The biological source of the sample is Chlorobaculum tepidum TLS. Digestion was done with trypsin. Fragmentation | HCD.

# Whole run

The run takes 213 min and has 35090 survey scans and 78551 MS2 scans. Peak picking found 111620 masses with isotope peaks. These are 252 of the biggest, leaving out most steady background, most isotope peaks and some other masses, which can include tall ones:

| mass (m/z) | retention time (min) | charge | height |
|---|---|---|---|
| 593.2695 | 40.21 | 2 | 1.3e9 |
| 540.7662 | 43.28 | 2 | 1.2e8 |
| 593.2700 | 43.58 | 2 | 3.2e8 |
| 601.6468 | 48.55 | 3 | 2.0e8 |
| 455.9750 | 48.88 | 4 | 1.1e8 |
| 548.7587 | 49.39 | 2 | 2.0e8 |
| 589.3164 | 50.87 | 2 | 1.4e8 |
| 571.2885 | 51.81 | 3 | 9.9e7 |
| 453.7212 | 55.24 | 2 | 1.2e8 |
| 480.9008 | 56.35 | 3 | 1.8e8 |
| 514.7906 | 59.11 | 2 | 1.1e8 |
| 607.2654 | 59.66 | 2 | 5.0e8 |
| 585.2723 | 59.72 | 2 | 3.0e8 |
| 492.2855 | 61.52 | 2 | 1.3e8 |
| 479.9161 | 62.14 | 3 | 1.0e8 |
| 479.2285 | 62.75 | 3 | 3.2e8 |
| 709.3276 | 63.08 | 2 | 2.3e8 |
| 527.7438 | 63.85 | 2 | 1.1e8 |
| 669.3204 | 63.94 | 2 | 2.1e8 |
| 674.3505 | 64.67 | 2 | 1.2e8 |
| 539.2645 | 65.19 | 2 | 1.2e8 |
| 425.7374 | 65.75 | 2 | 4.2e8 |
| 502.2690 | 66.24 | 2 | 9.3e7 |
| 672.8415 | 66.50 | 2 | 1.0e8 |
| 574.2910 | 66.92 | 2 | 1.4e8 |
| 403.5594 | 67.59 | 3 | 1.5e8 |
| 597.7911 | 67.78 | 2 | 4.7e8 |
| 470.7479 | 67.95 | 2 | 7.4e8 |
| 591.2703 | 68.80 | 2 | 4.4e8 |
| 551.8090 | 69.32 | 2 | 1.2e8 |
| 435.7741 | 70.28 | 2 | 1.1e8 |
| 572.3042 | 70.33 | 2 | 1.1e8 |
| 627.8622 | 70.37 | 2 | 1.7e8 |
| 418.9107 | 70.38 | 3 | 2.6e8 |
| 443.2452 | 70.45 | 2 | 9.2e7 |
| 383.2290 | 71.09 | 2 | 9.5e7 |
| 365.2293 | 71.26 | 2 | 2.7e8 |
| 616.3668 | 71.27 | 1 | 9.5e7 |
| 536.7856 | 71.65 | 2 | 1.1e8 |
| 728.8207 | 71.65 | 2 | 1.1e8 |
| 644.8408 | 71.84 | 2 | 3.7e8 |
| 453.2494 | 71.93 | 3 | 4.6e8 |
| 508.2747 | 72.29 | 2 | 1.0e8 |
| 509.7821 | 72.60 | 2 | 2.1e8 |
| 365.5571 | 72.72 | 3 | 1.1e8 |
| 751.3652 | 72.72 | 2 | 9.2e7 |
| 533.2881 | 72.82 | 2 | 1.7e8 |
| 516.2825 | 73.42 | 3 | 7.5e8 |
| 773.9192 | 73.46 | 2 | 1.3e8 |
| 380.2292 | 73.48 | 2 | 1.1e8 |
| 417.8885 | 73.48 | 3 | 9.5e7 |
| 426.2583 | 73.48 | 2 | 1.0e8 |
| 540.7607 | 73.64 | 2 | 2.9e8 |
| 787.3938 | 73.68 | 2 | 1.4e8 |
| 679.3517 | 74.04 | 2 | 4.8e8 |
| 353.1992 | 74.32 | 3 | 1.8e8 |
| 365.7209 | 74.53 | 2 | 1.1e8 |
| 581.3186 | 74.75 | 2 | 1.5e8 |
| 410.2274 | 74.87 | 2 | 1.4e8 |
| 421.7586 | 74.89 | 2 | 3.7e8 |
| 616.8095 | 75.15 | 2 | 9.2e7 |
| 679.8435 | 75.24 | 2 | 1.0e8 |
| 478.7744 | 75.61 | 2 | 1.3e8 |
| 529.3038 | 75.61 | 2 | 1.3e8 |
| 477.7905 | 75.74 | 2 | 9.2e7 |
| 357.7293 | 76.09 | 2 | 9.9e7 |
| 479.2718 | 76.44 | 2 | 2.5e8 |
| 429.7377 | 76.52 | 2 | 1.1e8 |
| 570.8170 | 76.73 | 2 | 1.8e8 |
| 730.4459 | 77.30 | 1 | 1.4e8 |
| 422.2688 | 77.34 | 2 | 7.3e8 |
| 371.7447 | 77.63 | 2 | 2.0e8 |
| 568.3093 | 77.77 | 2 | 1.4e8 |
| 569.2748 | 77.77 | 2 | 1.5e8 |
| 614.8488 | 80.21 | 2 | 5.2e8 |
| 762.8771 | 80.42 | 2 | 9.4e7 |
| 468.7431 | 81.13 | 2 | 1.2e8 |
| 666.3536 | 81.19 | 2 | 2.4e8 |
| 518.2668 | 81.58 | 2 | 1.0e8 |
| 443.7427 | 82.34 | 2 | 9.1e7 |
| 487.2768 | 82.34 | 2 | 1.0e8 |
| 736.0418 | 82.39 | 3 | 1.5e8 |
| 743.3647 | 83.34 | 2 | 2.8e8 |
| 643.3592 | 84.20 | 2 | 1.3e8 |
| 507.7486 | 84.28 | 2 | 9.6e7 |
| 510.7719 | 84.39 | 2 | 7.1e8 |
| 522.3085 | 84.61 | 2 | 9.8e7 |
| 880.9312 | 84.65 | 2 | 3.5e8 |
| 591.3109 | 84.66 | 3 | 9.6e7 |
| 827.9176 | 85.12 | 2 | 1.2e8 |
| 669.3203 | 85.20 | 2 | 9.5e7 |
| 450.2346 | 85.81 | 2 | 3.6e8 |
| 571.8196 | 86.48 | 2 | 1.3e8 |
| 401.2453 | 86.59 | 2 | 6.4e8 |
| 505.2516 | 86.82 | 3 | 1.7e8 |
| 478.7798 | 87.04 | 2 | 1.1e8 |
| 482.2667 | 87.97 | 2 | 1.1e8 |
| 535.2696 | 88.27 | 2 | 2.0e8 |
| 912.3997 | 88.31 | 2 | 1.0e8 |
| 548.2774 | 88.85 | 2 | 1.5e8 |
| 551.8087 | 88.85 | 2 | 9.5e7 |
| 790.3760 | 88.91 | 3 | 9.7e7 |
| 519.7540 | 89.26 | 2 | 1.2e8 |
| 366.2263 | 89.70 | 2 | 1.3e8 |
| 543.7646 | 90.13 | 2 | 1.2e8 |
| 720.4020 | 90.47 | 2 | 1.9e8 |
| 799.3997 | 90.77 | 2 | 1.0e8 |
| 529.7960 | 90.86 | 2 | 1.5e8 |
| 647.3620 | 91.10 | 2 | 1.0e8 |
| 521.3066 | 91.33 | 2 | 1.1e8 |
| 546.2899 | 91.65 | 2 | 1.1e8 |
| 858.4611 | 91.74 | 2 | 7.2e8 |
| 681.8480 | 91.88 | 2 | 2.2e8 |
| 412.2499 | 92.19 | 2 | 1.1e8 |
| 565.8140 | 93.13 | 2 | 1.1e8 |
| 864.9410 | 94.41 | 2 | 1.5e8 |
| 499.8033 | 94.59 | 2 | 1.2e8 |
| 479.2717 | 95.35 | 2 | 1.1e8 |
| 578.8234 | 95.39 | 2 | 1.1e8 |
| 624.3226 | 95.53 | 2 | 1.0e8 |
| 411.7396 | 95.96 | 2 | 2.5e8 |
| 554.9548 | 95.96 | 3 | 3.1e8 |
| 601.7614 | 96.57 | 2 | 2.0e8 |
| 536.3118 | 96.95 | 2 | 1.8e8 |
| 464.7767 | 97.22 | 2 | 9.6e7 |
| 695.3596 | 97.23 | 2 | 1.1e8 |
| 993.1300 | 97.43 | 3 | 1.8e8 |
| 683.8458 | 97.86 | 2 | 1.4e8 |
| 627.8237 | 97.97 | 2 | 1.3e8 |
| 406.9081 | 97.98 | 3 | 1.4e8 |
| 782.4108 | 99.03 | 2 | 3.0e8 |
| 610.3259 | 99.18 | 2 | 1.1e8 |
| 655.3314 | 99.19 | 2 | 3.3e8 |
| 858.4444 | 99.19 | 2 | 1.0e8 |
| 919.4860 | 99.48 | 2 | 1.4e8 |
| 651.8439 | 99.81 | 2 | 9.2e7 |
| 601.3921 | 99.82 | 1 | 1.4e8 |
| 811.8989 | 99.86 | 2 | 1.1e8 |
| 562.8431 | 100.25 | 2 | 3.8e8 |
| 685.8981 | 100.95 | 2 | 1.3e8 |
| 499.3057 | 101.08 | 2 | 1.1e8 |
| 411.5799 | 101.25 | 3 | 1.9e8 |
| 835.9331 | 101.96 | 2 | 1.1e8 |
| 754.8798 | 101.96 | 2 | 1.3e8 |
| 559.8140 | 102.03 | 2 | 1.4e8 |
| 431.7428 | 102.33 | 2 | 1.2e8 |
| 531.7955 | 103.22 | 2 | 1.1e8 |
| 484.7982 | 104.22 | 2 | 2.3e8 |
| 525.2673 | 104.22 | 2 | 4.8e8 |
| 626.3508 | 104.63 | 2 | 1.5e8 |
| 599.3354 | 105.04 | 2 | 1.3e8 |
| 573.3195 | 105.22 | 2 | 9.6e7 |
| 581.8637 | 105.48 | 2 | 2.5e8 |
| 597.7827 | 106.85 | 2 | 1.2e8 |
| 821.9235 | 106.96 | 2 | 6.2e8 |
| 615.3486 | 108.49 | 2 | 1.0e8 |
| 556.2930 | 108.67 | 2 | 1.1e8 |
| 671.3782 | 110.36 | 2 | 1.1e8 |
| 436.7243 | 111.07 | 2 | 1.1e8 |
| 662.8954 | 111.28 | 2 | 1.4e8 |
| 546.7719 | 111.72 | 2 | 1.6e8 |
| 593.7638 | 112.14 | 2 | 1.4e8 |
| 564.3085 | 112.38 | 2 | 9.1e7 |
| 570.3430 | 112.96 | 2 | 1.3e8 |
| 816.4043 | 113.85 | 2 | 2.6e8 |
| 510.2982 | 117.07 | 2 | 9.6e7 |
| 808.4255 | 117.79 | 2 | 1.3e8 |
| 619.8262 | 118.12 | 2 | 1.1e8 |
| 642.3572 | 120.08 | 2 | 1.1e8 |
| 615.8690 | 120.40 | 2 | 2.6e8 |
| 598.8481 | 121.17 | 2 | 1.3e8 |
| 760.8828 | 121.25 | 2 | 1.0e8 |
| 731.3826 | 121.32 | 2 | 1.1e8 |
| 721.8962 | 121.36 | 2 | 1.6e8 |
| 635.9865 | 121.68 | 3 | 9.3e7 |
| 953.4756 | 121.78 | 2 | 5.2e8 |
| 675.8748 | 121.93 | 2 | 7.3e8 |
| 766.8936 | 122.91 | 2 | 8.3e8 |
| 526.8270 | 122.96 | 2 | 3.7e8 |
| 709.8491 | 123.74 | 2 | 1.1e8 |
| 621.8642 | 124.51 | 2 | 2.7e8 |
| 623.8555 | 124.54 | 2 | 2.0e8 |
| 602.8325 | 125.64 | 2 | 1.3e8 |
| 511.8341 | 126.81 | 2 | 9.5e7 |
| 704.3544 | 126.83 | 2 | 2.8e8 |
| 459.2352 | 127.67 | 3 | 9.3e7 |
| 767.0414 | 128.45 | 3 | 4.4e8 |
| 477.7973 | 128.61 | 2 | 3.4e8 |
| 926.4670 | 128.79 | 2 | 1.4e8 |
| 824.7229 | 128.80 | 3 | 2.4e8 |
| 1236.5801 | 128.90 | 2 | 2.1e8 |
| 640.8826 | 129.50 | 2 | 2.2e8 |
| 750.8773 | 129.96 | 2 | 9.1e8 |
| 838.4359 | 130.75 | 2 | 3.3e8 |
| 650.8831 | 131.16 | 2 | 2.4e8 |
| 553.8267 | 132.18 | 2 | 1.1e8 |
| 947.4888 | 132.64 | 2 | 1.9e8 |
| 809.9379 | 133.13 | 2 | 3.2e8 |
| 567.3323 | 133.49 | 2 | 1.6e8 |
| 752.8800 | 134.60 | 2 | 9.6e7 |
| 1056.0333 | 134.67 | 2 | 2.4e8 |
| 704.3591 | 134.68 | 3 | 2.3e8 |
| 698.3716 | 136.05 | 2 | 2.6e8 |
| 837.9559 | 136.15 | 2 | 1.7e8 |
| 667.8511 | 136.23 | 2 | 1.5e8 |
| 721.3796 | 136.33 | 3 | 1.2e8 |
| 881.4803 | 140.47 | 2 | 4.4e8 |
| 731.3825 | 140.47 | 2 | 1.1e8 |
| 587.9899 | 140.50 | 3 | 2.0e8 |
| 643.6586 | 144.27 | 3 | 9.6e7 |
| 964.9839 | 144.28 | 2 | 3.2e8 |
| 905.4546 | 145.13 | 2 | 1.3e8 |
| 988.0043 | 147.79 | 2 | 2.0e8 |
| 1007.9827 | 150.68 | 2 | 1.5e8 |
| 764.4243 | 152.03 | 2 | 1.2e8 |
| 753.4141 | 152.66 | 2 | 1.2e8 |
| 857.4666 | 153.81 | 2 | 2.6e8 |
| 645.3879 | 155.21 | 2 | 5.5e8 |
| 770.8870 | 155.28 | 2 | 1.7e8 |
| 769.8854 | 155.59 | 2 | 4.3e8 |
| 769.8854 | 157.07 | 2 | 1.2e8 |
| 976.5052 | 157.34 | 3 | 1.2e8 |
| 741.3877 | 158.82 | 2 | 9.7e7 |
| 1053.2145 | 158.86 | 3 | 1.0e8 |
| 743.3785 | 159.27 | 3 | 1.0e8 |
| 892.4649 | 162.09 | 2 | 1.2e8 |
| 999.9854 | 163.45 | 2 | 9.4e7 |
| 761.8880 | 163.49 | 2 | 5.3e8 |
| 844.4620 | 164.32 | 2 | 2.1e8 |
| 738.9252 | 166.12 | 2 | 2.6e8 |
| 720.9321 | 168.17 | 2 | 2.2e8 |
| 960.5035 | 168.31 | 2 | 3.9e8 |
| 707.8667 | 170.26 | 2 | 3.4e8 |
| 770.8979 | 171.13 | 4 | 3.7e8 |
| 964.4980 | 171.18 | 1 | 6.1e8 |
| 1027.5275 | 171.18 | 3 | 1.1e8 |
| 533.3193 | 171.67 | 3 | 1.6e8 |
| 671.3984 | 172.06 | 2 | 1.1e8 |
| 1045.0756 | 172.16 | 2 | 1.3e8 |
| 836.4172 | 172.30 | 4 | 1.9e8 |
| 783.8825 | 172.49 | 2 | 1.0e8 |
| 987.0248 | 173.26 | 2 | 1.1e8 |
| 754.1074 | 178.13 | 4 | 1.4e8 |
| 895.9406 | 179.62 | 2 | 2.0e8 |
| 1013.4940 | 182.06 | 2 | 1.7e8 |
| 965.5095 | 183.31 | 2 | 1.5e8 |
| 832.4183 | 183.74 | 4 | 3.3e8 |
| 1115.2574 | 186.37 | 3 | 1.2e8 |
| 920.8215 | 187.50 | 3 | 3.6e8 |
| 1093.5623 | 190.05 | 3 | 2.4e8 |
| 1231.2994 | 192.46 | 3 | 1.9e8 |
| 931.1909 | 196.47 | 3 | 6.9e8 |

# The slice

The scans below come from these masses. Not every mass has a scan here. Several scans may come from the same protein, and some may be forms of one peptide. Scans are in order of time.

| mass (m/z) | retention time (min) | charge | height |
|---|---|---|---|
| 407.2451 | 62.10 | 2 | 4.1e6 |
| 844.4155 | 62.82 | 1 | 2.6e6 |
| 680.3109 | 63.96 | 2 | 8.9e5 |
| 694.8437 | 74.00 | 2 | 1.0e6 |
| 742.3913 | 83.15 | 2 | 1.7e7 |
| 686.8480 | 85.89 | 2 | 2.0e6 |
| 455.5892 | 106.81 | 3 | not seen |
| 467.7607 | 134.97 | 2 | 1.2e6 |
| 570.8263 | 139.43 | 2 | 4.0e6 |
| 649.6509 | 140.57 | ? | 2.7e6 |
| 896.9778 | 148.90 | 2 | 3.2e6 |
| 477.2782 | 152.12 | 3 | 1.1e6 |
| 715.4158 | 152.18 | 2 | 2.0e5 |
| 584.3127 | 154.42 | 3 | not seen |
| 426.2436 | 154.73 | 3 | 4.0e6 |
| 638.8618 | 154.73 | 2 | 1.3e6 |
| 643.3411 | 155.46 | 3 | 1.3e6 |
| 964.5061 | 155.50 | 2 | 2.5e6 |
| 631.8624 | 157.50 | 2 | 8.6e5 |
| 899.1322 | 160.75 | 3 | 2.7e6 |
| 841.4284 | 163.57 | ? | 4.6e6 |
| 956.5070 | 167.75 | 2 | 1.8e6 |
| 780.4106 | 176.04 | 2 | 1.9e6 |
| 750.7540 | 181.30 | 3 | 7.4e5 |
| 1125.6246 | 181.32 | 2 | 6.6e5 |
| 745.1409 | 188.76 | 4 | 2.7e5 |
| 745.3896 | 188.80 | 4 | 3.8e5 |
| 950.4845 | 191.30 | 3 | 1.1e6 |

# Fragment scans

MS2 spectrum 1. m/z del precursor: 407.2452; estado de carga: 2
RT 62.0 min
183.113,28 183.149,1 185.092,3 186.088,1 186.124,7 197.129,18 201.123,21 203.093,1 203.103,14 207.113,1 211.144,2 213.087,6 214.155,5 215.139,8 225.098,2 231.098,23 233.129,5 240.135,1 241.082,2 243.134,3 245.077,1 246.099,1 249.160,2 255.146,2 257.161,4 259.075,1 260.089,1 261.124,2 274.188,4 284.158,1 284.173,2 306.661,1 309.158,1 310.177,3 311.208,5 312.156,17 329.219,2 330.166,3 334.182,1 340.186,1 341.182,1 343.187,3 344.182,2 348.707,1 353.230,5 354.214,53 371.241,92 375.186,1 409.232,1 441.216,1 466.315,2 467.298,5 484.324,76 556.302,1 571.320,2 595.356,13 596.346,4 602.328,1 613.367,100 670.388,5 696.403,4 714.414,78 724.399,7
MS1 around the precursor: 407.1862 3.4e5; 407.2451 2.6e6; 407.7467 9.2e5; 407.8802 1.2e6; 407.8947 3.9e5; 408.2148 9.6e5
Proposed peptide: VTEIPVR - secure, 99%
Annotated peaks:
183.113,28[b2-H2O] 183.149,1[int. IP-CO] 185.092,3[none] 186.088,1[none] 186.124,7[none] 197.129,18[int. PV] 201.123,21[b2] 203.093,1[none] 203.103,14[int. TE-CO] 207.113,1[none] 211.144,2[int. IP] 213.087,6[int. TE-H2O] 214.155,5[none] 215.139,8[int. EI-CO] 225.098,2[none] 231.098,23[int. TE] 233.129,5[none] 240.135,1[none] 241.082,2[none] 243.134,3[int. EI] 245.077,1[none] 246.099,1[none] 249.160,2[none] 255.146,2[none] 257.161,4[y2-NH3] 259.075,1[none] 260.089,1[none] 261.124,2[none] 274.188,4[y2] 284.158,1[none] 284.173,2[none] 306.661,1[none] 309.158,1[none] 310.177,3[none] 311.208,5[none] 312.156,17[b3-H2O] 329.219,2[none] 330.166,3[b3] 334.182,1[none] 340.186,1[int. EIP] 341.182,1[none] 343.187,3[none] 344.182,2[int. TEI] 348.707,1[y6-H2O++] 353.230,5[y3-H2O] 354.214,53[y3-NH3] 371.241,92[y3] 375.186,1[none] 409.232,1[none] 441.216,1[none] 466.315,2[y4-H2O] 467.298,5[y4-NH3] 484.324,76[y4] 556.302,1[none] 571.320,2[none] 595.356,13[y5-H2O] 596.346,4[y5-NH3] 602.328,1[none] 613.367,100[y5] 670.388,5[none] 696.403,4[y6-H2O] 714.414,78[y6] 724.399,7[none]

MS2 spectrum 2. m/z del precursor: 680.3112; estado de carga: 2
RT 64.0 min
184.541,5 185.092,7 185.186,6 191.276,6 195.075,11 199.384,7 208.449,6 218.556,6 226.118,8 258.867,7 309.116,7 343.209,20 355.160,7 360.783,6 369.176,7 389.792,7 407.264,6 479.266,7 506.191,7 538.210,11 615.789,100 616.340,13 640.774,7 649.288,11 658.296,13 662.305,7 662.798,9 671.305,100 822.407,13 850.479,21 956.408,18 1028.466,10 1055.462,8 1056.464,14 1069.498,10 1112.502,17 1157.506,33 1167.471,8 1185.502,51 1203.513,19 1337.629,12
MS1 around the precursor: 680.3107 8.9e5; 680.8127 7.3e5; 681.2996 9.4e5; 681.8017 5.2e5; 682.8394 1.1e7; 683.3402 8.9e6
Proposed peptide: no confident match

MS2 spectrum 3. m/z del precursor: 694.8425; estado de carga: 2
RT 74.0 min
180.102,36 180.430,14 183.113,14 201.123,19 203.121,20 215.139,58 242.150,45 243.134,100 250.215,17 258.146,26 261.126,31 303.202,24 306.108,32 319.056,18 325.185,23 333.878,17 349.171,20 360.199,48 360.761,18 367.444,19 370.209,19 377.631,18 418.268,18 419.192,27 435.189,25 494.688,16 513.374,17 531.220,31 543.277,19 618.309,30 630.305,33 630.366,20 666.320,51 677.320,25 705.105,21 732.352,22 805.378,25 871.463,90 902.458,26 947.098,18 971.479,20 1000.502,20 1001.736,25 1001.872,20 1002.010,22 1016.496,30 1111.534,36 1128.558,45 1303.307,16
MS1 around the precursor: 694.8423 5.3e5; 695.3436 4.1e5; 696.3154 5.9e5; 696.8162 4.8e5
Proposed peptide: IM[Oxidation]QEPVSIDGAGR - probable, 90%
Annotated peaks:
180.102,36[none] 180.430,14[none] 183.113,14[none] 201.123,19[none] 203.121,20[none] 215.139,58[none] 242.150,45[none] 243.134,100[none] 250.215,17[none] 258.146,26[none] 261.126,31[b2] 303.202,24[none] 306.108,32[none] 319.056,18[none] 325.185,23[b3-CH4SO] 333.878,17[none] 349.171,20[none] 360.199,48[y4] 360.761,18[none] 367.444,19[none] 370.209,19[none] 377.631,18[none] 418.268,18[none] 419.192,27[none] 435.189,25[none] 494.688,16[none] 513.374,17[none] 531.220,31[none] 543.277,19[none] 618.309,30[none] 630.305,33[none] 630.366,20[none] 666.320,51[none] 677.320,25[none] 705.105,21[none] 732.352,22[none] 805.378,25[none] 871.463,90[y9] 902.458,26[none] 947.098,18[none] 971.479,20[none] 1000.502,20[y10] 1001.736,25[none] 1001.872,20[none] 1002.010,22[none] 1016.496,30[none] 1111.534,36[y11-NH3] 1128.558,45[y11] 1303.307,16[none]

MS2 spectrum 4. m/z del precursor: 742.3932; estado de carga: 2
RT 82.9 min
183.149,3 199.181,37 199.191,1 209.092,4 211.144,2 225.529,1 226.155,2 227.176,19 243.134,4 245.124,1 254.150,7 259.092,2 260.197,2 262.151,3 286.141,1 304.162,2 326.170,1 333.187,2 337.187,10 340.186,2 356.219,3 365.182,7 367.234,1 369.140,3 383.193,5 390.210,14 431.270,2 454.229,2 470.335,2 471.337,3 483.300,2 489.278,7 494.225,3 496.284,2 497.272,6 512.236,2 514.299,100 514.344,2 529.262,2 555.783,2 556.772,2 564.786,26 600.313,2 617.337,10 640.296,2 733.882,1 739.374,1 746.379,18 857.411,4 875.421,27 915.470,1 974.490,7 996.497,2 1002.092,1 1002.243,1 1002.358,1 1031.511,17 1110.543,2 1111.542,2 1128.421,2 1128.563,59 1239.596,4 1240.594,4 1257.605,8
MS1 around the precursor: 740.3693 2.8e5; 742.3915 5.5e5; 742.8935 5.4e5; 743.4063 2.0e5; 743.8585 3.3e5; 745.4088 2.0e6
Proposed peptide: LIEPGVEEQVGASR - secure, 99%
Annotated peaks:
183.149,3[none] 199.181,37[a2] 199.191,1[none] 209.092,4[none] 211.144,2[none] 225.529,1[none] 226.155,2[none] 227.176,19[b2] 243.134,4[int. IE] 245.124,1[y2-NH3] 254.150,7[int. PGV] 259.092,2[int. EE] 260.197,2[none] 262.151,3[y2] 286.141,1[int. GVE] 304.162,2[none] 326.170,1[none] 333.187,2[y3] 337.187,10[none] 340.186,2[int. IEP] 356.219,3[b3] 365.182,7[y7-NH3++] 367.234,1[none] 369.140,3[none] 383.193,5[int. EPGV] 390.210,14[y4] 431.270,2[none] 454.229,2[none] 470.335,2[none] 471.337,3[none] 483.300,2[none] 489.278,7[y5] 494.225,3[none] 496.284,2[none] 497.272,6[none] 512.236,2[int. PGVEE] 514.299,100[none] 514.344,2[none] 529.262,2[none] 555.783,2[y11-H2O++] 556.772,2[none] 564.786,26[y11++] 600.313,2[y6-NH3] 617.337,10[y6] 640.296,2[int. PGVEEQ] 733.882,1[prec-NH3++] 739.374,1[none] 746.379,18[y7] 857.411,4[y8-H2O] 875.421,27[y8] 915.470,1[none] 974.490,7[y9] 996.497,2[none] 1002.092,1[none] 1002.243,1[none] 1002.358,1[none] 1031.511,17[y10] 1110.543,2[none] 1111.542,2[y11-NH3] 1128.421,2[none] 1128.563,59[y11] 1239.596,4[y12-H2O] 1240.594,4[y12-H2O isotope] 1257.605,8[y12]

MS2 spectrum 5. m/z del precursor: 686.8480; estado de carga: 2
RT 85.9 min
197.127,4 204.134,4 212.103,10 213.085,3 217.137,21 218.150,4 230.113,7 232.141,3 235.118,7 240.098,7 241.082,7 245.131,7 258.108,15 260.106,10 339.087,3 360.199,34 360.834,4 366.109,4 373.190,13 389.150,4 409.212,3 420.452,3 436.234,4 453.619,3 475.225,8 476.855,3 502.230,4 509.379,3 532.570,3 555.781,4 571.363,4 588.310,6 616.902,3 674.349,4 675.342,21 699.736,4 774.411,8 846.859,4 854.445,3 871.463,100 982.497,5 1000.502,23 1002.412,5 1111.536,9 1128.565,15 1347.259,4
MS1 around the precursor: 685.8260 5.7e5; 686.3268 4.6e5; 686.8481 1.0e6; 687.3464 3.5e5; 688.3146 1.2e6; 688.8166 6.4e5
Relative to scan 3, this peptide measures about 15.99 Da lighter. Shared peaks include scan 3's y4, y9, y10 and y11. Shifted by that mass: that scan's b2 to 245.131.
Proposed peptide: IMQEPVSIDGAGR - secure, 99%
Annotated peaks:
197.127,4[int. PV] 204.134,4[none] 212.103,10[none] 213.085,3[none] 217.137,21[a2] 218.150,4[none] 230.113,7[int. QE-CO] 232.141,3[y2] 235.118,7[none] 240.098,7[int. QE-H2O] 241.082,7[none] 245.131,7[b2] 258.108,15[int. QE] 260.106,10[int. MQ] 339.087,3[none] 360.199,34[y4] 360.834,4[none] 366.109,4[none] 373.190,13[b3] 389.150,4[int. MQE] 409.212,3[none] 420.452,3[none] 436.234,4[y9++] 453.619,3[none] 475.225,8[y5] 476.855,3[none] 502.230,4[b4] 509.379,3[none] 532.570,3[none] 555.781,4[y11-H2O++] 571.363,4[none] 588.310,6[y6] 616.902,3[none] 674.349,4[none] 675.342,21[y7] 699.736,4[none] 774.411,8[y8] 846.859,4[none] 854.445,3[none] 871.463,100[y9] 982.497,5[y10-H2O] 1000.502,23[y10] 1002.412,5[none] 1111.536,9[y11-NH3] 1128.565,15[y11] 1347.259,4[none]

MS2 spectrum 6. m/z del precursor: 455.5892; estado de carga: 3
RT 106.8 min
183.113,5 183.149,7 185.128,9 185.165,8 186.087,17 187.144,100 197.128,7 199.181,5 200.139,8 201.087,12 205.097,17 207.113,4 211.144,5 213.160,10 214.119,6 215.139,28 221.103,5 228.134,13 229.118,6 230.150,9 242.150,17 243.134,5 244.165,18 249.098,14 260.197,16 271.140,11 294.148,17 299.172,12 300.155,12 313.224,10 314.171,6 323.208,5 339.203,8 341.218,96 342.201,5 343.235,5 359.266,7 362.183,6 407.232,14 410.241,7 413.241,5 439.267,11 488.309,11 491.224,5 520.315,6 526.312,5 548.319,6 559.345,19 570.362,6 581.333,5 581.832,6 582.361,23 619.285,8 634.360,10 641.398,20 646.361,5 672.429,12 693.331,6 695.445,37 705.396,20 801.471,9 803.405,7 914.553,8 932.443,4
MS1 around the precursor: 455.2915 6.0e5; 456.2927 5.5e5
Proposed peptide: GQQHLELAEVIK - probable, 90%
Annotated peaks:
183.113,5[none] 183.149,7[none] 185.128,9[none] 185.165,8[none] 186.087,17[b2] 187.144,100[none] 197.128,7[none] 199.181,5[none] 200.139,8[none] 201.087,12[none] 205.097,17[none] 207.113,4[none] 211.144,5[none] 213.160,10[none] 214.119,6[none] 215.139,28[none] 221.103,5[none] 228.134,13[none] 229.118,6[none] 230.150,9[none] 242.150,17[none] 243.134,5[none] 244.165,18[none] 249.098,14[none] 260.197,16[y2] 271.140,11[none] 294.148,17[none] 299.172,12[none] 300.155,12[none] 313.224,10[none] 314.171,6[none] 323.208,5[none] 339.203,8[none] 341.218,96[none] 342.201,5[none] 343.235,5[none] 359.266,7[y3] 362.183,6[none] 407.232,14[none] 410.241,7[none] 413.241,5[none] 439.267,11[none] 488.309,11[y4] 491.224,5[none] 520.315,6[none] 526.312,5[y9++] 548.319,6[none] 559.345,19[y5] 570.362,6[none] 581.333,5[y10-H2O++] 581.832,6[y10-NH3++] 582.361,23[none] 619.285,8[none] 634.360,10[none] 641.398,20[none] 646.361,5[none] 672.429,12[y6] 693.331,6[b6] 695.445,37[none] 705.396,20[none] 801.471,9[y7] 803.405,7[none] 914.553,8[y8] 932.443,4[none]
Likely also present: GFANILM[Oxidation]K (2+, m/z 455.25): b2 at 205.097; y2 at 294.148; y3 at 407.232; y4 at 520.315; y5 at 634.360; y6 at 705.396

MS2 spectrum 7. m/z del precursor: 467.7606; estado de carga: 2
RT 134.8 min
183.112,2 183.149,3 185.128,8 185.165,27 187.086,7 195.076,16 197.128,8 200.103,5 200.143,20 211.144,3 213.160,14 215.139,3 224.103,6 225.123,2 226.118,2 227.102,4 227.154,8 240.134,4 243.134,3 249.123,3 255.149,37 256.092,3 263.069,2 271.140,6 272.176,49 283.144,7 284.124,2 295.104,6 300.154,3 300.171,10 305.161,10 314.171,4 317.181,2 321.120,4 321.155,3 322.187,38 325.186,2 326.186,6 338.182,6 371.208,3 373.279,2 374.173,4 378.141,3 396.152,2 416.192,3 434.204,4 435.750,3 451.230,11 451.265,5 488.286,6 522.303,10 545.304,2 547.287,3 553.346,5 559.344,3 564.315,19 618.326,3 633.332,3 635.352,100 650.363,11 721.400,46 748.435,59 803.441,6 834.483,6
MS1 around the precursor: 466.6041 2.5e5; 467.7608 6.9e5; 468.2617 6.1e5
Proposed peptide: WLAIEFR - secure, 99%
Annotated peaks:
183.112,2[none] 183.149,3[none] 185.128,8[int. LA] 185.165,27[none] 187.086,7[none] 195.076,16[none] 197.128,8[none] 200.103,5[none] 200.143,20[none] 211.144,3[none] 213.160,14[none] 215.139,3[int. IE-CO] 224.103,6[none] 225.123,2[int. IE-H2O] 226.118,2[none] 227.102,4[none] 227.154,8[none] 240.134,4[none] 243.134,3[int. IE] 249.123,3[none] 255.149,37[none] 256.092,3[none] 263.069,2[none] 271.140,6[none] 272.176,49[a2] 283.144,7[none] 284.124,2[none] 295.104,6[none] 300.154,3[none] 300.171,10[b2] 305.161,10[y2-NH3] 314.171,4[int. AIE] 317.181,2[none] 321.120,4[none] 321.155,3[none] 322.187,38[y2] 325.186,2[none] 326.186,6[none] 338.182,6[none] 371.208,3[b3] 373.279,2[none] 374.173,4[none] 378.141,3[none] 396.152,2[none] 416.192,3[none] 434.204,4[y3-NH3] 435.750,3[none] 451.230,11[y3] 451.265,5[none] 488.286,6[none] 522.303,10[none] 545.304,2[none] 547.287,3[y4-NH3] 553.346,5[none] 559.344,3[none] 564.315,19[y4] 618.326,3[y5-NH3] 633.332,3[none] 635.352,100[y5] 650.363,11[none] 721.400,46[none] 748.435,59[y6] 803.441,6[none] 834.483,6[none]

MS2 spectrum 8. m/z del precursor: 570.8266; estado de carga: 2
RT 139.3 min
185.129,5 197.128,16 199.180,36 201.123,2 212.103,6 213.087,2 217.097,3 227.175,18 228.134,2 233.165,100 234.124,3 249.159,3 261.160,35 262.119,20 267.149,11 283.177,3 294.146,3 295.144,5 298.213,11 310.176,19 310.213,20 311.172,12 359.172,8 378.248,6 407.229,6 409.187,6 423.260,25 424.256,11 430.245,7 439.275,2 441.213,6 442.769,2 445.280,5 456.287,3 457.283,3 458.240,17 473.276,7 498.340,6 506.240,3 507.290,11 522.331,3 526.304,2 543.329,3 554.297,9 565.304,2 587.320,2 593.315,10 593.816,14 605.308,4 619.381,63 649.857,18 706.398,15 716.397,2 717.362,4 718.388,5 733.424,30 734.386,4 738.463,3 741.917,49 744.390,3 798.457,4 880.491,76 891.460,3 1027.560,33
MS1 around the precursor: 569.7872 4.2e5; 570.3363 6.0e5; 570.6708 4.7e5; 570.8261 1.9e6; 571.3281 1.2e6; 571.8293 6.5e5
Proposed peptide: IFFNPVLYK - secure, 99%
Annotated peaks:
185.129,5[none] 197.128,16[int. PV] 199.180,36[none] 201.123,2[none] 212.103,6[int. NP] 213.087,2[none] 217.097,3[none] 227.175,18[none] 228.134,2[none] 233.165,100[a2] 234.124,3[int. FN-CO] 249.159,3[none] 261.160,35[b2] 262.119,20[int. FN] 267.149,11[int. FF-CO] 283.177,3[none] 294.146,3[none] 295.144,5[int. FF] 298.213,11[none] 310.176,19[y2] 310.213,20[int. PVL] 311.172,12[int. NPV] 359.172,8[int. FNP] 378.248,6[none] 407.229,6[none] 409.187,6[int. FFN] 423.260,25[y3] 424.256,11[int. NPVL] 430.245,7[none] 439.275,2[none] 441.213,6[none] 442.769,2[none] 445.280,5[none] 456.287,3[none] 457.283,3[none] 458.240,17[int. FNPV] 473.276,7[int. PVLY] 498.340,6[none] 506.240,3[int. FFNP] 507.290,11[none] 522.331,3[y4] 526.304,2[none] 543.329,3[none] 554.297,9[none] 565.304,2[none] 587.320,2[none] 593.315,10[none] 593.816,14[none] 605.308,4[none] 619.381,63[y5] 649.857,18[none] 706.398,15[none] 716.397,2[y6-NH3] 717.362,4[none] 718.388,5[b6] 733.424,30[y6] 734.386,4[none] 738.463,3[none] 741.917,49[none] 744.390,3[none] 798.457,4[none] 880.491,76[y7] 891.460,3[none] 1027.560,33[y8]

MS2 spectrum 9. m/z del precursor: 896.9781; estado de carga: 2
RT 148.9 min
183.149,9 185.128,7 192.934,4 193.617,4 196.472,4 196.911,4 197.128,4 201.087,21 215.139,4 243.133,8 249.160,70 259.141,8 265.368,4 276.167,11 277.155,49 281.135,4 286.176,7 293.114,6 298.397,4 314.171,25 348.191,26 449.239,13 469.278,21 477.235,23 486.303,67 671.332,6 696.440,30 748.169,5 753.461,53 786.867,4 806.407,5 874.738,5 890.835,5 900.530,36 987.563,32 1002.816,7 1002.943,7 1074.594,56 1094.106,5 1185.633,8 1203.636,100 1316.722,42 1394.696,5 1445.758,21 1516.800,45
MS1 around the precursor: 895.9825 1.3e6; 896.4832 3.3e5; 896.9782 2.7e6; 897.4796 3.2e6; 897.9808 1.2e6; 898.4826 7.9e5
Proposed peptide: YIAEIESSFGPIPITR - secure, 99%
Annotated peaks:
183.149,9[none] 185.128,7[int. IA] 192.934,4[none] 193.617,4[none] 196.472,4[none] 196.911,4[none] 197.128,4[int. IT-H2O] 201.087,21[int. AE] 215.139,4[int. IT] 243.133,8[int. EI] 249.160,70[a2] 259.141,8[b2-H2O] 265.368,4[none] 276.167,11[y2] 277.155,49[b2] 281.135,4[none] 286.176,7[none] 293.114,6[none] 298.397,4[none] 314.171,25[int. IAE] 348.191,26[b3] 449.239,13[a4] 469.278,21[y4-NH3] 477.235,23[b4] 486.303,67[y4] 671.332,6[none] 696.440,30[y6] 748.169,5[none] 753.461,53[y7] 786.867,4[none] 806.407,5[none] 874.738,5[none] 890.835,5[none] 900.530,36[y8] 987.563,32[y9] 1002.816,7[none] 1002.943,7[none] 1074.594,56[y10] 1094.106,5[none] 1185.633,8[y11-H2O] 1203.636,100[y11] 1316.722,42[y12] 1394.696,5[none] 1445.758,21[y13] 1516.800,45[y14]

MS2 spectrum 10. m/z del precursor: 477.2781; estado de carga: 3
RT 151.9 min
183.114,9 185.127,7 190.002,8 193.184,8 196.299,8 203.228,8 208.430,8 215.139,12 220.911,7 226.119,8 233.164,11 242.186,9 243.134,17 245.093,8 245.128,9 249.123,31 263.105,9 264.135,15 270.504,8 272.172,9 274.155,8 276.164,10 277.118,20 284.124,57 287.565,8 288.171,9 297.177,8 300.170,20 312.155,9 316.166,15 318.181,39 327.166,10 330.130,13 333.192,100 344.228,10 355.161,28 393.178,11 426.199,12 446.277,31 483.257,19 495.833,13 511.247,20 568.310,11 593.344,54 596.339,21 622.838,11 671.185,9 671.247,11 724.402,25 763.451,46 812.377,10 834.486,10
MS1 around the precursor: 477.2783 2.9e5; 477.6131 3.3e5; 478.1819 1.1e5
Proposed peptide: LKPADAAGLFLWK - secure, 99%
Annotated peaks:
183.114,9[none] 185.127,7[none] 190.002,8[none] 193.184,8[none] 196.299,8[none] 203.228,8[none] 208.430,8[none] 215.139,12[none] 220.911,7[none] 226.119,8[none] 233.164,11[none] 242.186,9[b2] 243.134,17[none] 245.093,8[none] 245.128,9[none] 249.123,31[none] 263.105,9[none] 264.135,15[none] 270.504,8[none] 272.172,9[none] 274.155,8[none] 276.164,10[none] 277.118,20[none] 284.124,57[int. PAD] 287.565,8[none] 288.171,9[none] 297.177,8[y4++] 300.170,20[none] 312.155,9[none] 316.166,15[y2-NH3] 318.181,39[int. GLF] 327.166,10[none] 330.130,13[none] 333.192,100[y2] 344.228,10[none] 355.161,28[int. PADA] 393.178,11[none] 426.199,12[int. PADAA] 446.277,31[y3] 483.257,19[none] 495.833,13[none] 511.247,20[none] 568.310,11[none] 593.344,54[y4] 596.339,21[b6] 622.838,11[none] 671.185,9[none] 671.247,11[none] 724.402,25[b8] 763.451,46[y6] 812.377,10[none] 834.486,10[y7]

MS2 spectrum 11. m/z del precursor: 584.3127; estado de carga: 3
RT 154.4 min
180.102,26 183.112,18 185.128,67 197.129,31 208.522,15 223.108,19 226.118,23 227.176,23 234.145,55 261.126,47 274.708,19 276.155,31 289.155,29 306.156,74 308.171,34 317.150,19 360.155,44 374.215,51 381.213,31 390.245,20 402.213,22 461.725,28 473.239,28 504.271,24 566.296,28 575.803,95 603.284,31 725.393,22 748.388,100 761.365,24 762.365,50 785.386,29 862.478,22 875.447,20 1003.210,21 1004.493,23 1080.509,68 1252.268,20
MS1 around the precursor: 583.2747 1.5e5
Proposed peptide: LALM[Oxidation]LIGTHDFAAFSK - probable, 90%
Annotated peaks:
180.102,26[none] 183.112,18[none] 185.128,67[b2] 197.129,31[none] 208.522,15[none] 223.108,19[none] 226.118,23[none] 227.176,23[none] 234.145,55[y2] 261.126,47[none] 274.708,19[none] 276.155,31[none] 289.155,29[none] 306.156,74[none] 308.171,34[none] 317.150,19[none] 360.155,44[none] 374.215,51[none] 381.213,31[y3] 390.245,20[none] 402.213,22[none] 461.725,28[y8++] 473.239,28[none] 504.271,24[none] 566.296,28[none] 575.803,95[none] 603.284,31[none] 725.393,22[none] 748.388,100[none] 761.365,24[none] 762.365,50[none] 785.386,29[y7] 862.478,22[none] 875.447,20[none] 1003.210,21[none] 1004.493,23[none] 1080.509,68[y10] 1252.268,20[none]

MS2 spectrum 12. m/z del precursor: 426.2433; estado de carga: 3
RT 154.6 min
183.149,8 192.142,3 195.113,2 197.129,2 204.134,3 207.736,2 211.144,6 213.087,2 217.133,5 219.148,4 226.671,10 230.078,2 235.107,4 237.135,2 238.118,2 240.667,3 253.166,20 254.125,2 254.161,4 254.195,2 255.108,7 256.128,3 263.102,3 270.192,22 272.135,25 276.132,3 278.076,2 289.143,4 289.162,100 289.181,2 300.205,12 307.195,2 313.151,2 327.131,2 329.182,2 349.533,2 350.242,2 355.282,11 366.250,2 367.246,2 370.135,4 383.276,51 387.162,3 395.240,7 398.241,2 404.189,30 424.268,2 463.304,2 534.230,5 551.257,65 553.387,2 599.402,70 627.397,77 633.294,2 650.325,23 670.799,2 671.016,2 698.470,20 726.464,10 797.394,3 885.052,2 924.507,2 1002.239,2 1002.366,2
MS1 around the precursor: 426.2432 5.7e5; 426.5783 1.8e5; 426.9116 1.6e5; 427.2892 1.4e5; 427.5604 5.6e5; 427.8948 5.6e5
Proposed peptide: LRLPFVFDNR - secure, 99%
Annotated peaks:
183.149,8[int. LP-CO] 192.142,3[b3++] 195.113,2[none] 197.129,2[none] 204.134,3[none] 207.736,2[none] 211.144,6[int. LP] 213.087,2[none] 217.133,5[none] 219.148,4[none] 226.671,10[none] 230.078,2[int. DN] 235.107,4[int. FD-CO] 237.135,2[none] 238.118,2[none] 240.667,3[b4++] 253.166,20[b2-NH3] 254.125,2[none] 254.161,4[none] 254.195,2[none] 255.108,7[none] 256.128,3[none] 263.102,3[int. FD] 270.192,22[b2] 272.135,25[y2-NH3] 276.132,3[y4++] 278.076,2[none] 289.143,4[none] 289.162,100[y2] 289.181,2[none] 300.205,12[none] 307.195,2[none] 313.151,2[none] 327.131,2[none] 329.182,2[none] 349.533,2[none] 350.242,2[none] 355.282,11[a3] 366.250,2[b3-NH3] 367.246,2[int. RLP] 370.135,4[none] 383.276,51[b3] 387.162,3[y3-NH3] 395.240,7[none] 398.241,2[none] 404.189,30[y3] 424.268,2[none] 463.304,2[b4-NH3] 534.230,5[y4-NH3] 551.257,65[y4] 553.387,2[none] 599.402,70[a5] 627.397,77[b5] 633.294,2[y5-NH3] 650.325,23[y5] 670.799,2[none] 671.016,2[none] 698.470,20[a6] 726.464,10[b6] 797.394,3[y6] 885.052,2[none] 924.507,2[none] 1002.239,2[none] 1002.366,2[none]

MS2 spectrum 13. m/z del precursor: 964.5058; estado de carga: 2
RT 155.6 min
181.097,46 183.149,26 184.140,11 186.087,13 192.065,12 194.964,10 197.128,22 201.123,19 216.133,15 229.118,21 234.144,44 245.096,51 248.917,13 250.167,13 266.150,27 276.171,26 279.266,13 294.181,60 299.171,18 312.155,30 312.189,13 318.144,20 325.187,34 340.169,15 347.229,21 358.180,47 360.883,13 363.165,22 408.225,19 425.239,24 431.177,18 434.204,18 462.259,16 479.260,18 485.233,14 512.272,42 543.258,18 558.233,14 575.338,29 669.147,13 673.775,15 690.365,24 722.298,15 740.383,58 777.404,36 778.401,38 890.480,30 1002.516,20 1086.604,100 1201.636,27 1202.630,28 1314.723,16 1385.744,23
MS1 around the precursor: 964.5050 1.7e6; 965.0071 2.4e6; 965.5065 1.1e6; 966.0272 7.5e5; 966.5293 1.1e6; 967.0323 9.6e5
Proposed peptide: M[Oxidation]PLNAAIDPVLSDIDLSK - secure, 99%
Annotated peaks:
181.097,46[b2-CH4SO] 183.149,26[none] 184.140,11[none] 186.087,13[none] 192.065,12[none] 194.964,10[none] 197.128,22[none] 201.123,19[none] 216.133,15[y2-H2O] 229.118,21[none] 234.144,44[y2] 245.096,51[b2] 248.917,13[none] 250.167,13[none] 266.150,27[none] 276.171,26[none] 279.266,13[none] 294.181,60[b3-CH4SO] 299.171,18[int. LNA] 312.155,30[int. DPV] 312.189,13[none] 318.144,20[none] 325.187,34[int. PLN] 340.169,15[b3-H2O] 347.229,21[y3] 358.180,47[b3] 360.883,13[none] 363.165,22[none] 408.225,19[b4-CH4SO] 425.239,24[int. IDPV] 431.177,18[int. SDID] 434.204,18[none] 462.259,16[y4] 479.260,18[b5-CH4SO] 485.233,14[none] 512.272,42[int. PVLSD] 543.258,18[b5] 558.233,14[none] 575.338,29[y5] 669.147,13[none] 673.775,15[none] 690.365,24[y6] 722.298,15[none] 740.383,58[none] 777.404,36[y7] 778.401,38[none] 890.480,30[y8] 1002.516,20[none] 1086.604,100[y10] 1201.636,27[y11] 1202.630,28[y11 isotope] 1314.723,16[y12] 1385.744,23[y13]

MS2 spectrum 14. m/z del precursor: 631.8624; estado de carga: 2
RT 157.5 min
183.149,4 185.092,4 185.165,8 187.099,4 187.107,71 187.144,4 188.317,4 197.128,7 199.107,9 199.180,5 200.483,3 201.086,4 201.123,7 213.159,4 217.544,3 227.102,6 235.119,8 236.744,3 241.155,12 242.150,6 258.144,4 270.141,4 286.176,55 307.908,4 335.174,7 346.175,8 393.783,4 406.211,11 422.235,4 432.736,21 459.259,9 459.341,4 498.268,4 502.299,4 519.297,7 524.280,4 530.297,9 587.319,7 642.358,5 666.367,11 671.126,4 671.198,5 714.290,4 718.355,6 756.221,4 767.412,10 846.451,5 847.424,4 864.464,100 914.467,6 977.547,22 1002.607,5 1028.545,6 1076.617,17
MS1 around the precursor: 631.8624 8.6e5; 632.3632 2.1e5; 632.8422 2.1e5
Proposed peptide: SVVLPTFLAGMK - secure, 99%
Annotated peaks:
183.149,4[none] 185.092,4[none] 185.165,8[int. VL-CO] 187.099,4[none] 187.107,71[b2] 187.144,4[none] 188.317,4[none] 197.128,7[none] 199.107,9[int. PT] 199.180,5[none] 200.483,3[none] 201.086,4[none] 201.123,7[none] 213.159,4[int. VL] 217.544,3[none] 227.102,6[none] 235.119,8[none] 236.744,3[none] 241.155,12[none] 242.150,6[int. LAG] 258.144,4[none] 270.141,4[none] 286.176,55[b3] 307.908,4[none] 335.174,7[y3] 346.175,8[int. PTF] 393.783,4[none] 406.211,11[y4] 422.235,4[none] 432.736,21[y8++] 459.259,9[int. LPTF] 459.341,4[none] 498.268,4[none] 502.299,4[none] 519.297,7[y5] 524.280,4[none] 530.297,9[y10-NH3++] 587.319,7[int. PTFLAG] 642.358,5[none] 666.367,11[y6] 671.126,4[none] 671.198,5[none] 714.290,4[none] 718.355,6[none] 756.221,4[none] 767.412,10[y7] 846.451,5[y8-H2O] 847.424,4[none] 864.464,100[y8] 914.467,6[none] 977.547,22[y9] 1002.607,5[none] 1028.545,6[none] 1076.617,17[y10]

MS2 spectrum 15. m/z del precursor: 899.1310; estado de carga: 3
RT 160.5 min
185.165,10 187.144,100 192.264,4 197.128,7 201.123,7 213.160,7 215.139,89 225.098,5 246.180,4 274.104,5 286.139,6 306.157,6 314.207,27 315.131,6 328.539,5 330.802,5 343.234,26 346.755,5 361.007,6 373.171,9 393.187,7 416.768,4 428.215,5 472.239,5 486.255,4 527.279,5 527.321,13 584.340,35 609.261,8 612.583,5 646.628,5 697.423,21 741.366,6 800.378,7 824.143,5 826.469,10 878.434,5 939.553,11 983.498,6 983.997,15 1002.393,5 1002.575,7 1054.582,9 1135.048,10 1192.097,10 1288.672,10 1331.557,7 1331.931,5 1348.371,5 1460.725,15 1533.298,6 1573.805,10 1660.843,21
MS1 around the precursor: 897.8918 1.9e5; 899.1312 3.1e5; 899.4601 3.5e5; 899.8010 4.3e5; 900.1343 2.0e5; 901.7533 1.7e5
Proposed peptide: TLVISTDPAHSLGDSFDIELGPSPVK - secure, 99%
Annotated peaks:
185.165,10[int. LV-CO] 187.144,100[a2] 192.264,4[none] 197.128,7[b2-H2O] 201.123,7[int. IS] 213.160,7[int. LV] 215.139,89[b2] 225.098,5[int. HS] 246.180,4[y2] 274.104,5[none] 286.139,6[int. LGD] 306.157,6[int. PAH] 314.207,27[b3] 315.131,6[none] 328.539,5[none] 330.802,5[none] 343.234,26[y3] 346.755,5[none] 361.007,6[none] 373.171,9[int. SLGD] 393.187,7[int. PAHS] 416.768,4[none] 428.215,5[none] 472.239,5[none] 486.255,4[none] 527.279,5[none] 527.321,13[y5] 584.340,35[y6] 609.261,8[none] 612.583,5[none] 646.628,5[none] 697.423,21[y7] 741.366,6[none] 800.378,7[none] 824.143,5[none] 826.469,10[y8] 878.434,5[none] 939.553,11[y9] 983.498,6[y19++] 983.997,15[none] 1002.393,5[none] 1002.575,7[none] 1054.582,9[y10] 1135.048,10[y22++] 1192.097,10[none] 1288.672,10[y12] 1331.557,7[none] 1331.931,5[none] 1348.371,5[none] 1460.725,15[y14] 1533.298,6[none] 1573.805,10[y15] 1660.843,21[y16]

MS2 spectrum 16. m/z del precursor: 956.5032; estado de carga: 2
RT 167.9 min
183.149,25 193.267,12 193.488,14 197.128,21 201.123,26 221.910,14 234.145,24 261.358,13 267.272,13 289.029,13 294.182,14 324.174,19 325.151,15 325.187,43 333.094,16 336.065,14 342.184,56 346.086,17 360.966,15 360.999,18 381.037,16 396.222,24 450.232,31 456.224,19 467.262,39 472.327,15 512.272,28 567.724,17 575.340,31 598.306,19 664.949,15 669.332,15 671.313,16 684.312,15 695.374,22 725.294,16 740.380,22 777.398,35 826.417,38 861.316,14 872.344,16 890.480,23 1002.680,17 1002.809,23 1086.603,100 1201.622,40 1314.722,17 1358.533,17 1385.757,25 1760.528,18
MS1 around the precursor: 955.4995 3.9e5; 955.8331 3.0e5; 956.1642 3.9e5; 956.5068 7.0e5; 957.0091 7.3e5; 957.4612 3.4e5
Relative to scan 13, the neutral mass is about 16.01 Da lighter. Recurring here: scan 13's y2, y5, y7, y8, y10, y11, y12 and y13.
Proposed peptide: MPLNAAIDPVLSDIDLSK - probable, 90%
Annotated peaks:
183.149,25[none] 193.267,12[none] 193.488,14[none] 197.128,21[none] 201.123,26[none] 221.910,14[none] 234.145,24[y2] 261.358,13[none] 267.272,13[none] 289.029,13[none] 294.182,14[none] 324.174,19[b3-H2O] 325.151,15[none] 325.187,43[int. PLN] 333.094,16[none] 336.065,14[none] 342.184,56[b3] 346.086,17[none] 360.966,15[none] 360.999,18[none] 381.037,16[none] 396.222,24[int. PLNA] 450.232,31[none] 456.224,19[b4] 467.262,39[int. PLNAA] 472.327,15[none] 512.272,28[int. PVLSD] 567.724,17[none] 575.340,31[y5] 598.306,19[b6] 664.949,15[none] 669.332,15[none] 671.313,16[none] 684.312,15[none] 695.374,22[none] 725.294,16[none] 740.380,22[none] 777.398,35[y7] 826.417,38[b8] 861.316,14[none] 872.344,16[none] 890.480,23[y8] 1002.680,17[none] 1002.809,23[none] 1086.603,100[y10] 1201.622,40[y11] 1314.722,17[y12] 1358.533,17[none] 1385.757,25[y13] 1760.528,18[none]

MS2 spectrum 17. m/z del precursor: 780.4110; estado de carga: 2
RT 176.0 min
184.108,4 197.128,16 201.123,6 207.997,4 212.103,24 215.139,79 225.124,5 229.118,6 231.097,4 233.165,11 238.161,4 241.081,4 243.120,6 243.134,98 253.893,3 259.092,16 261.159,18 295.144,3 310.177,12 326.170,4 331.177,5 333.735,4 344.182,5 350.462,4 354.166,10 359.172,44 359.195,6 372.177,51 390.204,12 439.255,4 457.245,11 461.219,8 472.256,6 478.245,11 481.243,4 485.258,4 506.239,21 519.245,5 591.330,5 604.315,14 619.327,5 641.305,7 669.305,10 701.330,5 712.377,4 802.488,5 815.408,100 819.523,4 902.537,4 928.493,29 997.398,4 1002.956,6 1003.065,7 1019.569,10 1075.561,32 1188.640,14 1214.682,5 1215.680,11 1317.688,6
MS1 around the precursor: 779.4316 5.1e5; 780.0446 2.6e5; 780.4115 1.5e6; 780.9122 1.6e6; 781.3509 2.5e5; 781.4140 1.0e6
Proposed peptide: LEEIFLPNFFYK - secure, 99%
Annotated peaks:
184.108,4[int. PN-CO] 197.128,16[none] 201.123,6[none] 207.997,4[none] 212.103,24[int. PN] 215.139,79[a2] 225.124,5[b2-H2O] 229.118,6[none] 231.097,4[int. EE-CO] 233.165,11[int. IF-CO] 238.161,4[none] 241.081,4[int. EE-H2O] 243.120,6[none] 243.134,98[b2] 253.893,3[none] 259.092,16[int. EE] 261.159,18[int. IF] 295.144,3[int. FF] 310.177,12[y2] 326.170,4[none] 331.177,5[none] 333.735,4[none] 344.182,5[a3] 350.462,4[none] 354.166,10[b3-H2O] 359.172,44[int. PNF] 359.195,6[none] 372.177,51[b3] 390.204,12[int. EIF] 439.255,4[none] 457.245,11[y3] 461.219,8[none] 472.256,6[int. FLPN] 478.245,11[none] 481.243,4[none] 485.258,4[b4] 506.239,21[int. PNFF] 519.245,5[int. EEIF] 591.330,5[none] 604.315,14[y4] 619.327,5[none] 641.305,7[none] 669.305,10[int. PNFFY] 701.330,5[y5-NH3] 712.377,4[none] 802.488,5[none] 815.408,100[y6] 819.523,4[none] 902.537,4[none] 928.493,29[y7] 997.398,4[none] 1002.956,6[none] 1003.065,7[none] 1019.569,10[none] 1075.561,32[y8] 1188.640,14[y9] 1214.682,5[none] 1215.680,11[none] 1317.688,6[y10]

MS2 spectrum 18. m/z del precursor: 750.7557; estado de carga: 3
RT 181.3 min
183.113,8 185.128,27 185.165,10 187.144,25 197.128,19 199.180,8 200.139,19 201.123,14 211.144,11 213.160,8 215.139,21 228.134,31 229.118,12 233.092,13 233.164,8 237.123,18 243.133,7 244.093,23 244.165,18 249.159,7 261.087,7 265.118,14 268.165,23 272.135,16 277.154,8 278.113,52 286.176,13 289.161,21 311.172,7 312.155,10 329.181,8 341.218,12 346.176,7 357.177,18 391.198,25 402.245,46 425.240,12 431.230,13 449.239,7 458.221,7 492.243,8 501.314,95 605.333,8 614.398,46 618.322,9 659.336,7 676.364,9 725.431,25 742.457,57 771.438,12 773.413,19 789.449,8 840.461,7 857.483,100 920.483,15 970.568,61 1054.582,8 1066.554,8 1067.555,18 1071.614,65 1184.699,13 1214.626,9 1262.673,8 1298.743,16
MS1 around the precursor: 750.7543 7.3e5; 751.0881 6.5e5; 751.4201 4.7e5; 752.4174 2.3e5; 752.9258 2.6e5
Proposed peptide: ALTYLNLYNITIDQIVINR - secure, 99%
Annotated peaks:
183.113,8[none] 185.128,27[b2] 185.165,10[int. IV-CO] 187.144,25[int. LT-CO] 197.128,19[int. LT-H2O] 199.180,8[none] 200.139,19[int. LN-CO] 201.123,14[int. ID-CO] 211.144,11[none] 213.160,8[int. IV] 215.139,21[int. LT] 228.134,31[int. LN] 229.118,12[int. ID] 233.092,13[none] 233.164,8[none] 237.123,18[int. TY-CO] 243.133,7[none] 244.093,23[int. DQ] 244.165,18[none] 249.159,7[int. YL-CO] 261.087,7[none] 265.118,14[int. TY] 268.165,23[b3-H2O] 272.135,16[y2-NH3] 277.154,8[int. YL] 278.113,52[int. YN] 286.176,13[b3] 289.161,21[y2] 311.172,7[int. NIT-H2O] 312.155,10[none] 329.181,8[int. NIT] 341.218,12[int. LNL] 346.176,7[none] 357.177,18[int. IDQ] 391.198,25[int. YLN] 402.245,46[y3] 425.240,12[none] 431.230,13[b4-H2O] 449.239,7[b4] 458.221,7[int. TIDQ] 492.243,8[int. TYLN] 501.314,95[y4] 605.333,8[none] 614.398,46[y5] 618.322,9[none] 659.336,7[b6-NH3] 676.364,9[b6] 725.431,25[y6-NH3] 742.457,57[y6] 771.438,12[b7-H2O] 773.413,19[none] 789.449,8[b7] 840.461,7[y7-NH3] 857.483,100[y7] 920.483,15[none] 970.568,61[y8] 1054.582,8[y9-NH3] 1066.554,8[b9] 1067.555,18[none] 1071.614,65[y9] 1184.699,13[y10] 1214.626,9[none] 1262.673,8[b11-H2O] 1298.743,16[y11]

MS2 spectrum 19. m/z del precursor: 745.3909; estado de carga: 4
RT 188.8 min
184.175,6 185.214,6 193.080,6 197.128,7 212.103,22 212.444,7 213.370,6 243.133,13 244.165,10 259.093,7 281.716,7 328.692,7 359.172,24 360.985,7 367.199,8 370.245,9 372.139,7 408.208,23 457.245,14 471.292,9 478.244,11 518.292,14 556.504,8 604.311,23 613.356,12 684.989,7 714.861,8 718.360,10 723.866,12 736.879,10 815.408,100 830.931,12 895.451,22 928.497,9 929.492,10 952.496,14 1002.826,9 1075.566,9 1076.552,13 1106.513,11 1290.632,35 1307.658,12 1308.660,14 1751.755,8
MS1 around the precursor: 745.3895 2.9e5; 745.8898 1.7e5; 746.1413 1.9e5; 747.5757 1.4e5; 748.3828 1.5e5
Proposed peptide: KGLATAGYNDDLAKLEEIFLPNFFYK with an M+1 precursor - secure, 99%
Annotated peaks:
184.175,6[none] 185.214,6[none] 193.080,6[none] 197.128,7[none] 212.103,22[int. PN] 212.444,7[none] 213.370,6[none] 243.133,13[int. LE] 244.165,10[none] 259.093,7[int. EE] 281.716,7[none] 328.692,7[none] 359.172,24[int. PNF] 360.985,7[none] 367.199,8[none] 370.245,9[b4] 372.139,7[none] 408.208,23[y6++] 457.245,14[y3] 471.292,9[b5] 478.244,11[none] 518.292,14[none] 556.504,8[none] 604.311,23[y4] 613.356,12[none] 684.989,7[none] 714.861,8[y11-H2O++] 718.360,10[y5] 723.866,12[y11++] 736.879,10[none] 815.408,100[y6] 830.931,12[b16++] 895.451,22[b17++] 928.497,9[y7] 929.492,10[y7 isotope] 952.496,14[none] 1002.826,9[none] 1075.566,9[y8] 1076.552,13[none] 1106.513,11[b11] 1290.632,35[b13] 1307.658,12[none] 1308.660,14[none] 1751.755,8[none]

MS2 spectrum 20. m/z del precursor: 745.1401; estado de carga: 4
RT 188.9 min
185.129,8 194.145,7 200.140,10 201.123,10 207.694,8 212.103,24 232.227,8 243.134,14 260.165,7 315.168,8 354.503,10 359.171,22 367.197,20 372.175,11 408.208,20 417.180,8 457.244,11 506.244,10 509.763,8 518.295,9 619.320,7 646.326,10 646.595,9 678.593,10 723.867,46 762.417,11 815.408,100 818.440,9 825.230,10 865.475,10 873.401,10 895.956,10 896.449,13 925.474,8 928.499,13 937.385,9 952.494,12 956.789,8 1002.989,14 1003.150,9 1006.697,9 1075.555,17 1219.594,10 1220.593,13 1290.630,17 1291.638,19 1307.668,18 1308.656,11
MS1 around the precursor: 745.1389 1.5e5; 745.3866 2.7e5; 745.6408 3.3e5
Compared with scan 17, the neutral mass is about 1417.72 Da heavier. Shared peaks include that scan's y3, y6, y7 and y8.
Proposed peptide: KGLATAGYNDDLAKLEEIFLPNFFYK - probable, 90%
Annotated peaks:
185.129,8[none] 194.145,7[none] 200.140,10[none] 201.123,10[none] 207.694,8[none] 212.103,24[none] 232.227,8[none] 243.134,14[none] 260.165,7[none] 315.168,8[none] 354.503,10[none] 359.171,22[int. PNF] 367.197,20[none] 372.175,11[int. LEE] 408.208,20[y6++] 417.180,8[none] 457.244,11[y3] 506.244,10[none] 509.763,8[none] 518.295,9[none] 619.320,7[none] 646.326,10[none] 646.595,9[none] 678.593,10[none] 723.867,46[y11++] 762.417,11[b8] 815.408,100[y6] 818.440,9[none] 825.230,10[none] 865.475,10[none] 873.401,10[none] 895.956,10[none] 896.449,13[none] 925.474,8[none] 928.499,13[y7] 937.385,9[none] 952.494,12[none] 956.789,8[none] 1002.989,14[none] 1003.150,9[none] 1006.697,9[none] 1075.555,17[y8] 1219.594,10[b12] 1220.593,13[b12 isotope] 1290.630,17[b13] 1291.638,19[b13 isotope] 1307.668,18[none] 1308.656,11[none]

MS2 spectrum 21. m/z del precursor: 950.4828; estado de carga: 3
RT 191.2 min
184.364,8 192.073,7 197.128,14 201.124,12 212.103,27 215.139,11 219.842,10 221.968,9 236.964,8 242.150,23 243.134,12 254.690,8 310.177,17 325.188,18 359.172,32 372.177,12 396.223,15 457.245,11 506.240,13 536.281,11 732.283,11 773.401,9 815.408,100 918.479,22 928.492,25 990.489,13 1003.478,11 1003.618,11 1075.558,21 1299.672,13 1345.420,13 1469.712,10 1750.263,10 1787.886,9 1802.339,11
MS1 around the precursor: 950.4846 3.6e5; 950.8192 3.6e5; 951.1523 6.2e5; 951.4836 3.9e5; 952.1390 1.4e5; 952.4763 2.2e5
Compared with scan 20, the neutral mass is about 128.10 Da lighter. Shared peaks include that scan's y3, y6, y7 and y8.
Proposed peptide: GLATAGYNDDLAKLEEIFLPNFFYK - probable, 90%
Annotated peaks:
184.364,8[none] 192.073,7[none] 197.128,14[none] 201.124,12[none] 212.103,27[int. PN] 215.139,11[int. LE-CO] 219.842,10[none] 221.968,9[none] 236.964,8[none] 242.150,23[b3] 243.134,12[int. LE] 254.690,8[none] 310.177,17[y2] 325.188,18[b4-H2O] 359.172,32[int. PNF] 372.177,12[int. LEE] 396.223,15[b5-H2O] 457.245,11[y3] 506.240,13[int. PNFF] 536.281,11[none] 732.283,11[none] 773.401,9[none] 815.408,100[y6] 918.479,22[none] 928.492,25[y7] 990.489,13[none] 1003.478,11[none] 1003.618,11[none] 1075.558,21[y8] 1299.672,13[y10-H2O] 1345.420,13[none] 1469.712,10[none] 1750.263,10[none] 1787.886,9[none] 1802.339,11[none]

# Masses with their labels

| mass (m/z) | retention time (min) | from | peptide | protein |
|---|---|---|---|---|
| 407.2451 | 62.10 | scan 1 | VTEIPVR | DUF2971 domain-containing protein (Q8KC37) |
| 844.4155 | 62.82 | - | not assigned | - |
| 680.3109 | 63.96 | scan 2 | not assigned | - |
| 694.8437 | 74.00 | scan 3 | IM[Oxidation]QEPVSIDGAGR | truA |
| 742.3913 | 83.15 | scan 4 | LIEPGVEEQVGASR | DUF2971 domain-containing protein (Q8KC37) |
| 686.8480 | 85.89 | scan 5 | IMQEPVSIDGAGR | truA |
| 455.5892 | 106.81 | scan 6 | GQQHLELAEVIK | DUF2971 domain-containing protein (Q8KC37) |
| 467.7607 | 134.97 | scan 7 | WLAIEFR | arsenite-transporting ATPase (Q8KG52) |
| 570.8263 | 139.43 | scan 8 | IFFNPVLYK | DUF2971 domain-containing protein (Q8KC37) |
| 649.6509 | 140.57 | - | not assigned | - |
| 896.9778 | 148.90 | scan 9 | YIAEIESSFGPIPITR | arsenite-transporting ATPase (Q8KG52) |
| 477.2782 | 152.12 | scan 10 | LKPADAAGLFLWK | truA |
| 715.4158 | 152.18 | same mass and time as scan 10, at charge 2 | LKPADAAGLFLWK | truA |
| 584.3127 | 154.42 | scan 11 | LALM[Oxidation]LIGTHDFAAFSK | truA |
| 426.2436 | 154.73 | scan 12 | LRLPFVFDNR | arsenite-transporting ATPase (Q8KG52) |
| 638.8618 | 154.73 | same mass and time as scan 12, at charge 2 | LRLPFVFDNR | arsenite-transporting ATPase (Q8KG52) |
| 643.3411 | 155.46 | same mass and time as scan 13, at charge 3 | M[Oxidation]PLNAAIDPVLSDIDLSK | DUF2971 domain-containing protein (Q8KC37) |
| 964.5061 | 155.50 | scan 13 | M[Oxidation]PLNAAIDPVLSDIDLSK | DUF2971 domain-containing protein (Q8KC37) |
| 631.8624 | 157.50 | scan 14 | SVVLPTFLAGMK | arsenite-transporting ATPase (Q8KG52) |
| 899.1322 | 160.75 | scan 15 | TLVISTDPAHSLGDSFDIELGPSPVK | arsenite-transporting ATPase (Q8KG52) |
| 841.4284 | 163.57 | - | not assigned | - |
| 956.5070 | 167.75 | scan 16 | MPLNAAIDPVLSDIDLSK | DUF2971 domain-containing protein (Q8KC37) |
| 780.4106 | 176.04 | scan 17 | LEEIFLPNFFYK | DUF2971 domain-containing protein (Q8KC37) |
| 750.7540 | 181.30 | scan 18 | ALTYLNLYNITIDQIVINR | arsenite-transporting ATPase (Q8KG52) |
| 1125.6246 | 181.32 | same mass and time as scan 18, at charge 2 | ALTYLNLYNITIDQIVINR | arsenite-transporting ATPase (Q8KG52) |
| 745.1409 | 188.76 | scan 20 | KGLATAGYNDDLAKLEEIFLPNFFYK | DUF2971 domain-containing protein (Q8KC37) |
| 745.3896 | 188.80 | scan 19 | KGLATAGYNDDLAKLEEIFLPNFFYK with an M+1 precursor | DUF2971 domain-containing protein (Q8KC37) |
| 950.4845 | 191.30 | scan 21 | GLATAGYNDDLAKLEEIFLPNFFYK | DUF2971 domain-containing protein (Q8KC37) |

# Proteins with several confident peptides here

- Scans 1, 4, 6, 8, 13, 16, 17, 19, 20 and 21: 8 peptides of DUF2971 domain-containing protein (CT1589, Q8KC37). These scans cover residues 6-31, 181-189, 192-203, 263-276, 281-298 and 336-342 of its 342 residues.
- Scans 3, 5, 10 and 11: 3 peptides of tRNA pseudouridine synthase A (truA, Q8KDR7). These scans cover residues 43-55, 146-161 and 232-244 of its 247 residues.
- Scans 7, 9, 12, 14, 15 and 18: 6 peptides of arsenite-transporting ATPase (CT0116, Q8KG52). These scans cover residues 32-57, 229-247, 268-283, 334-343, 365-376 and 386-392 of its 398 residues.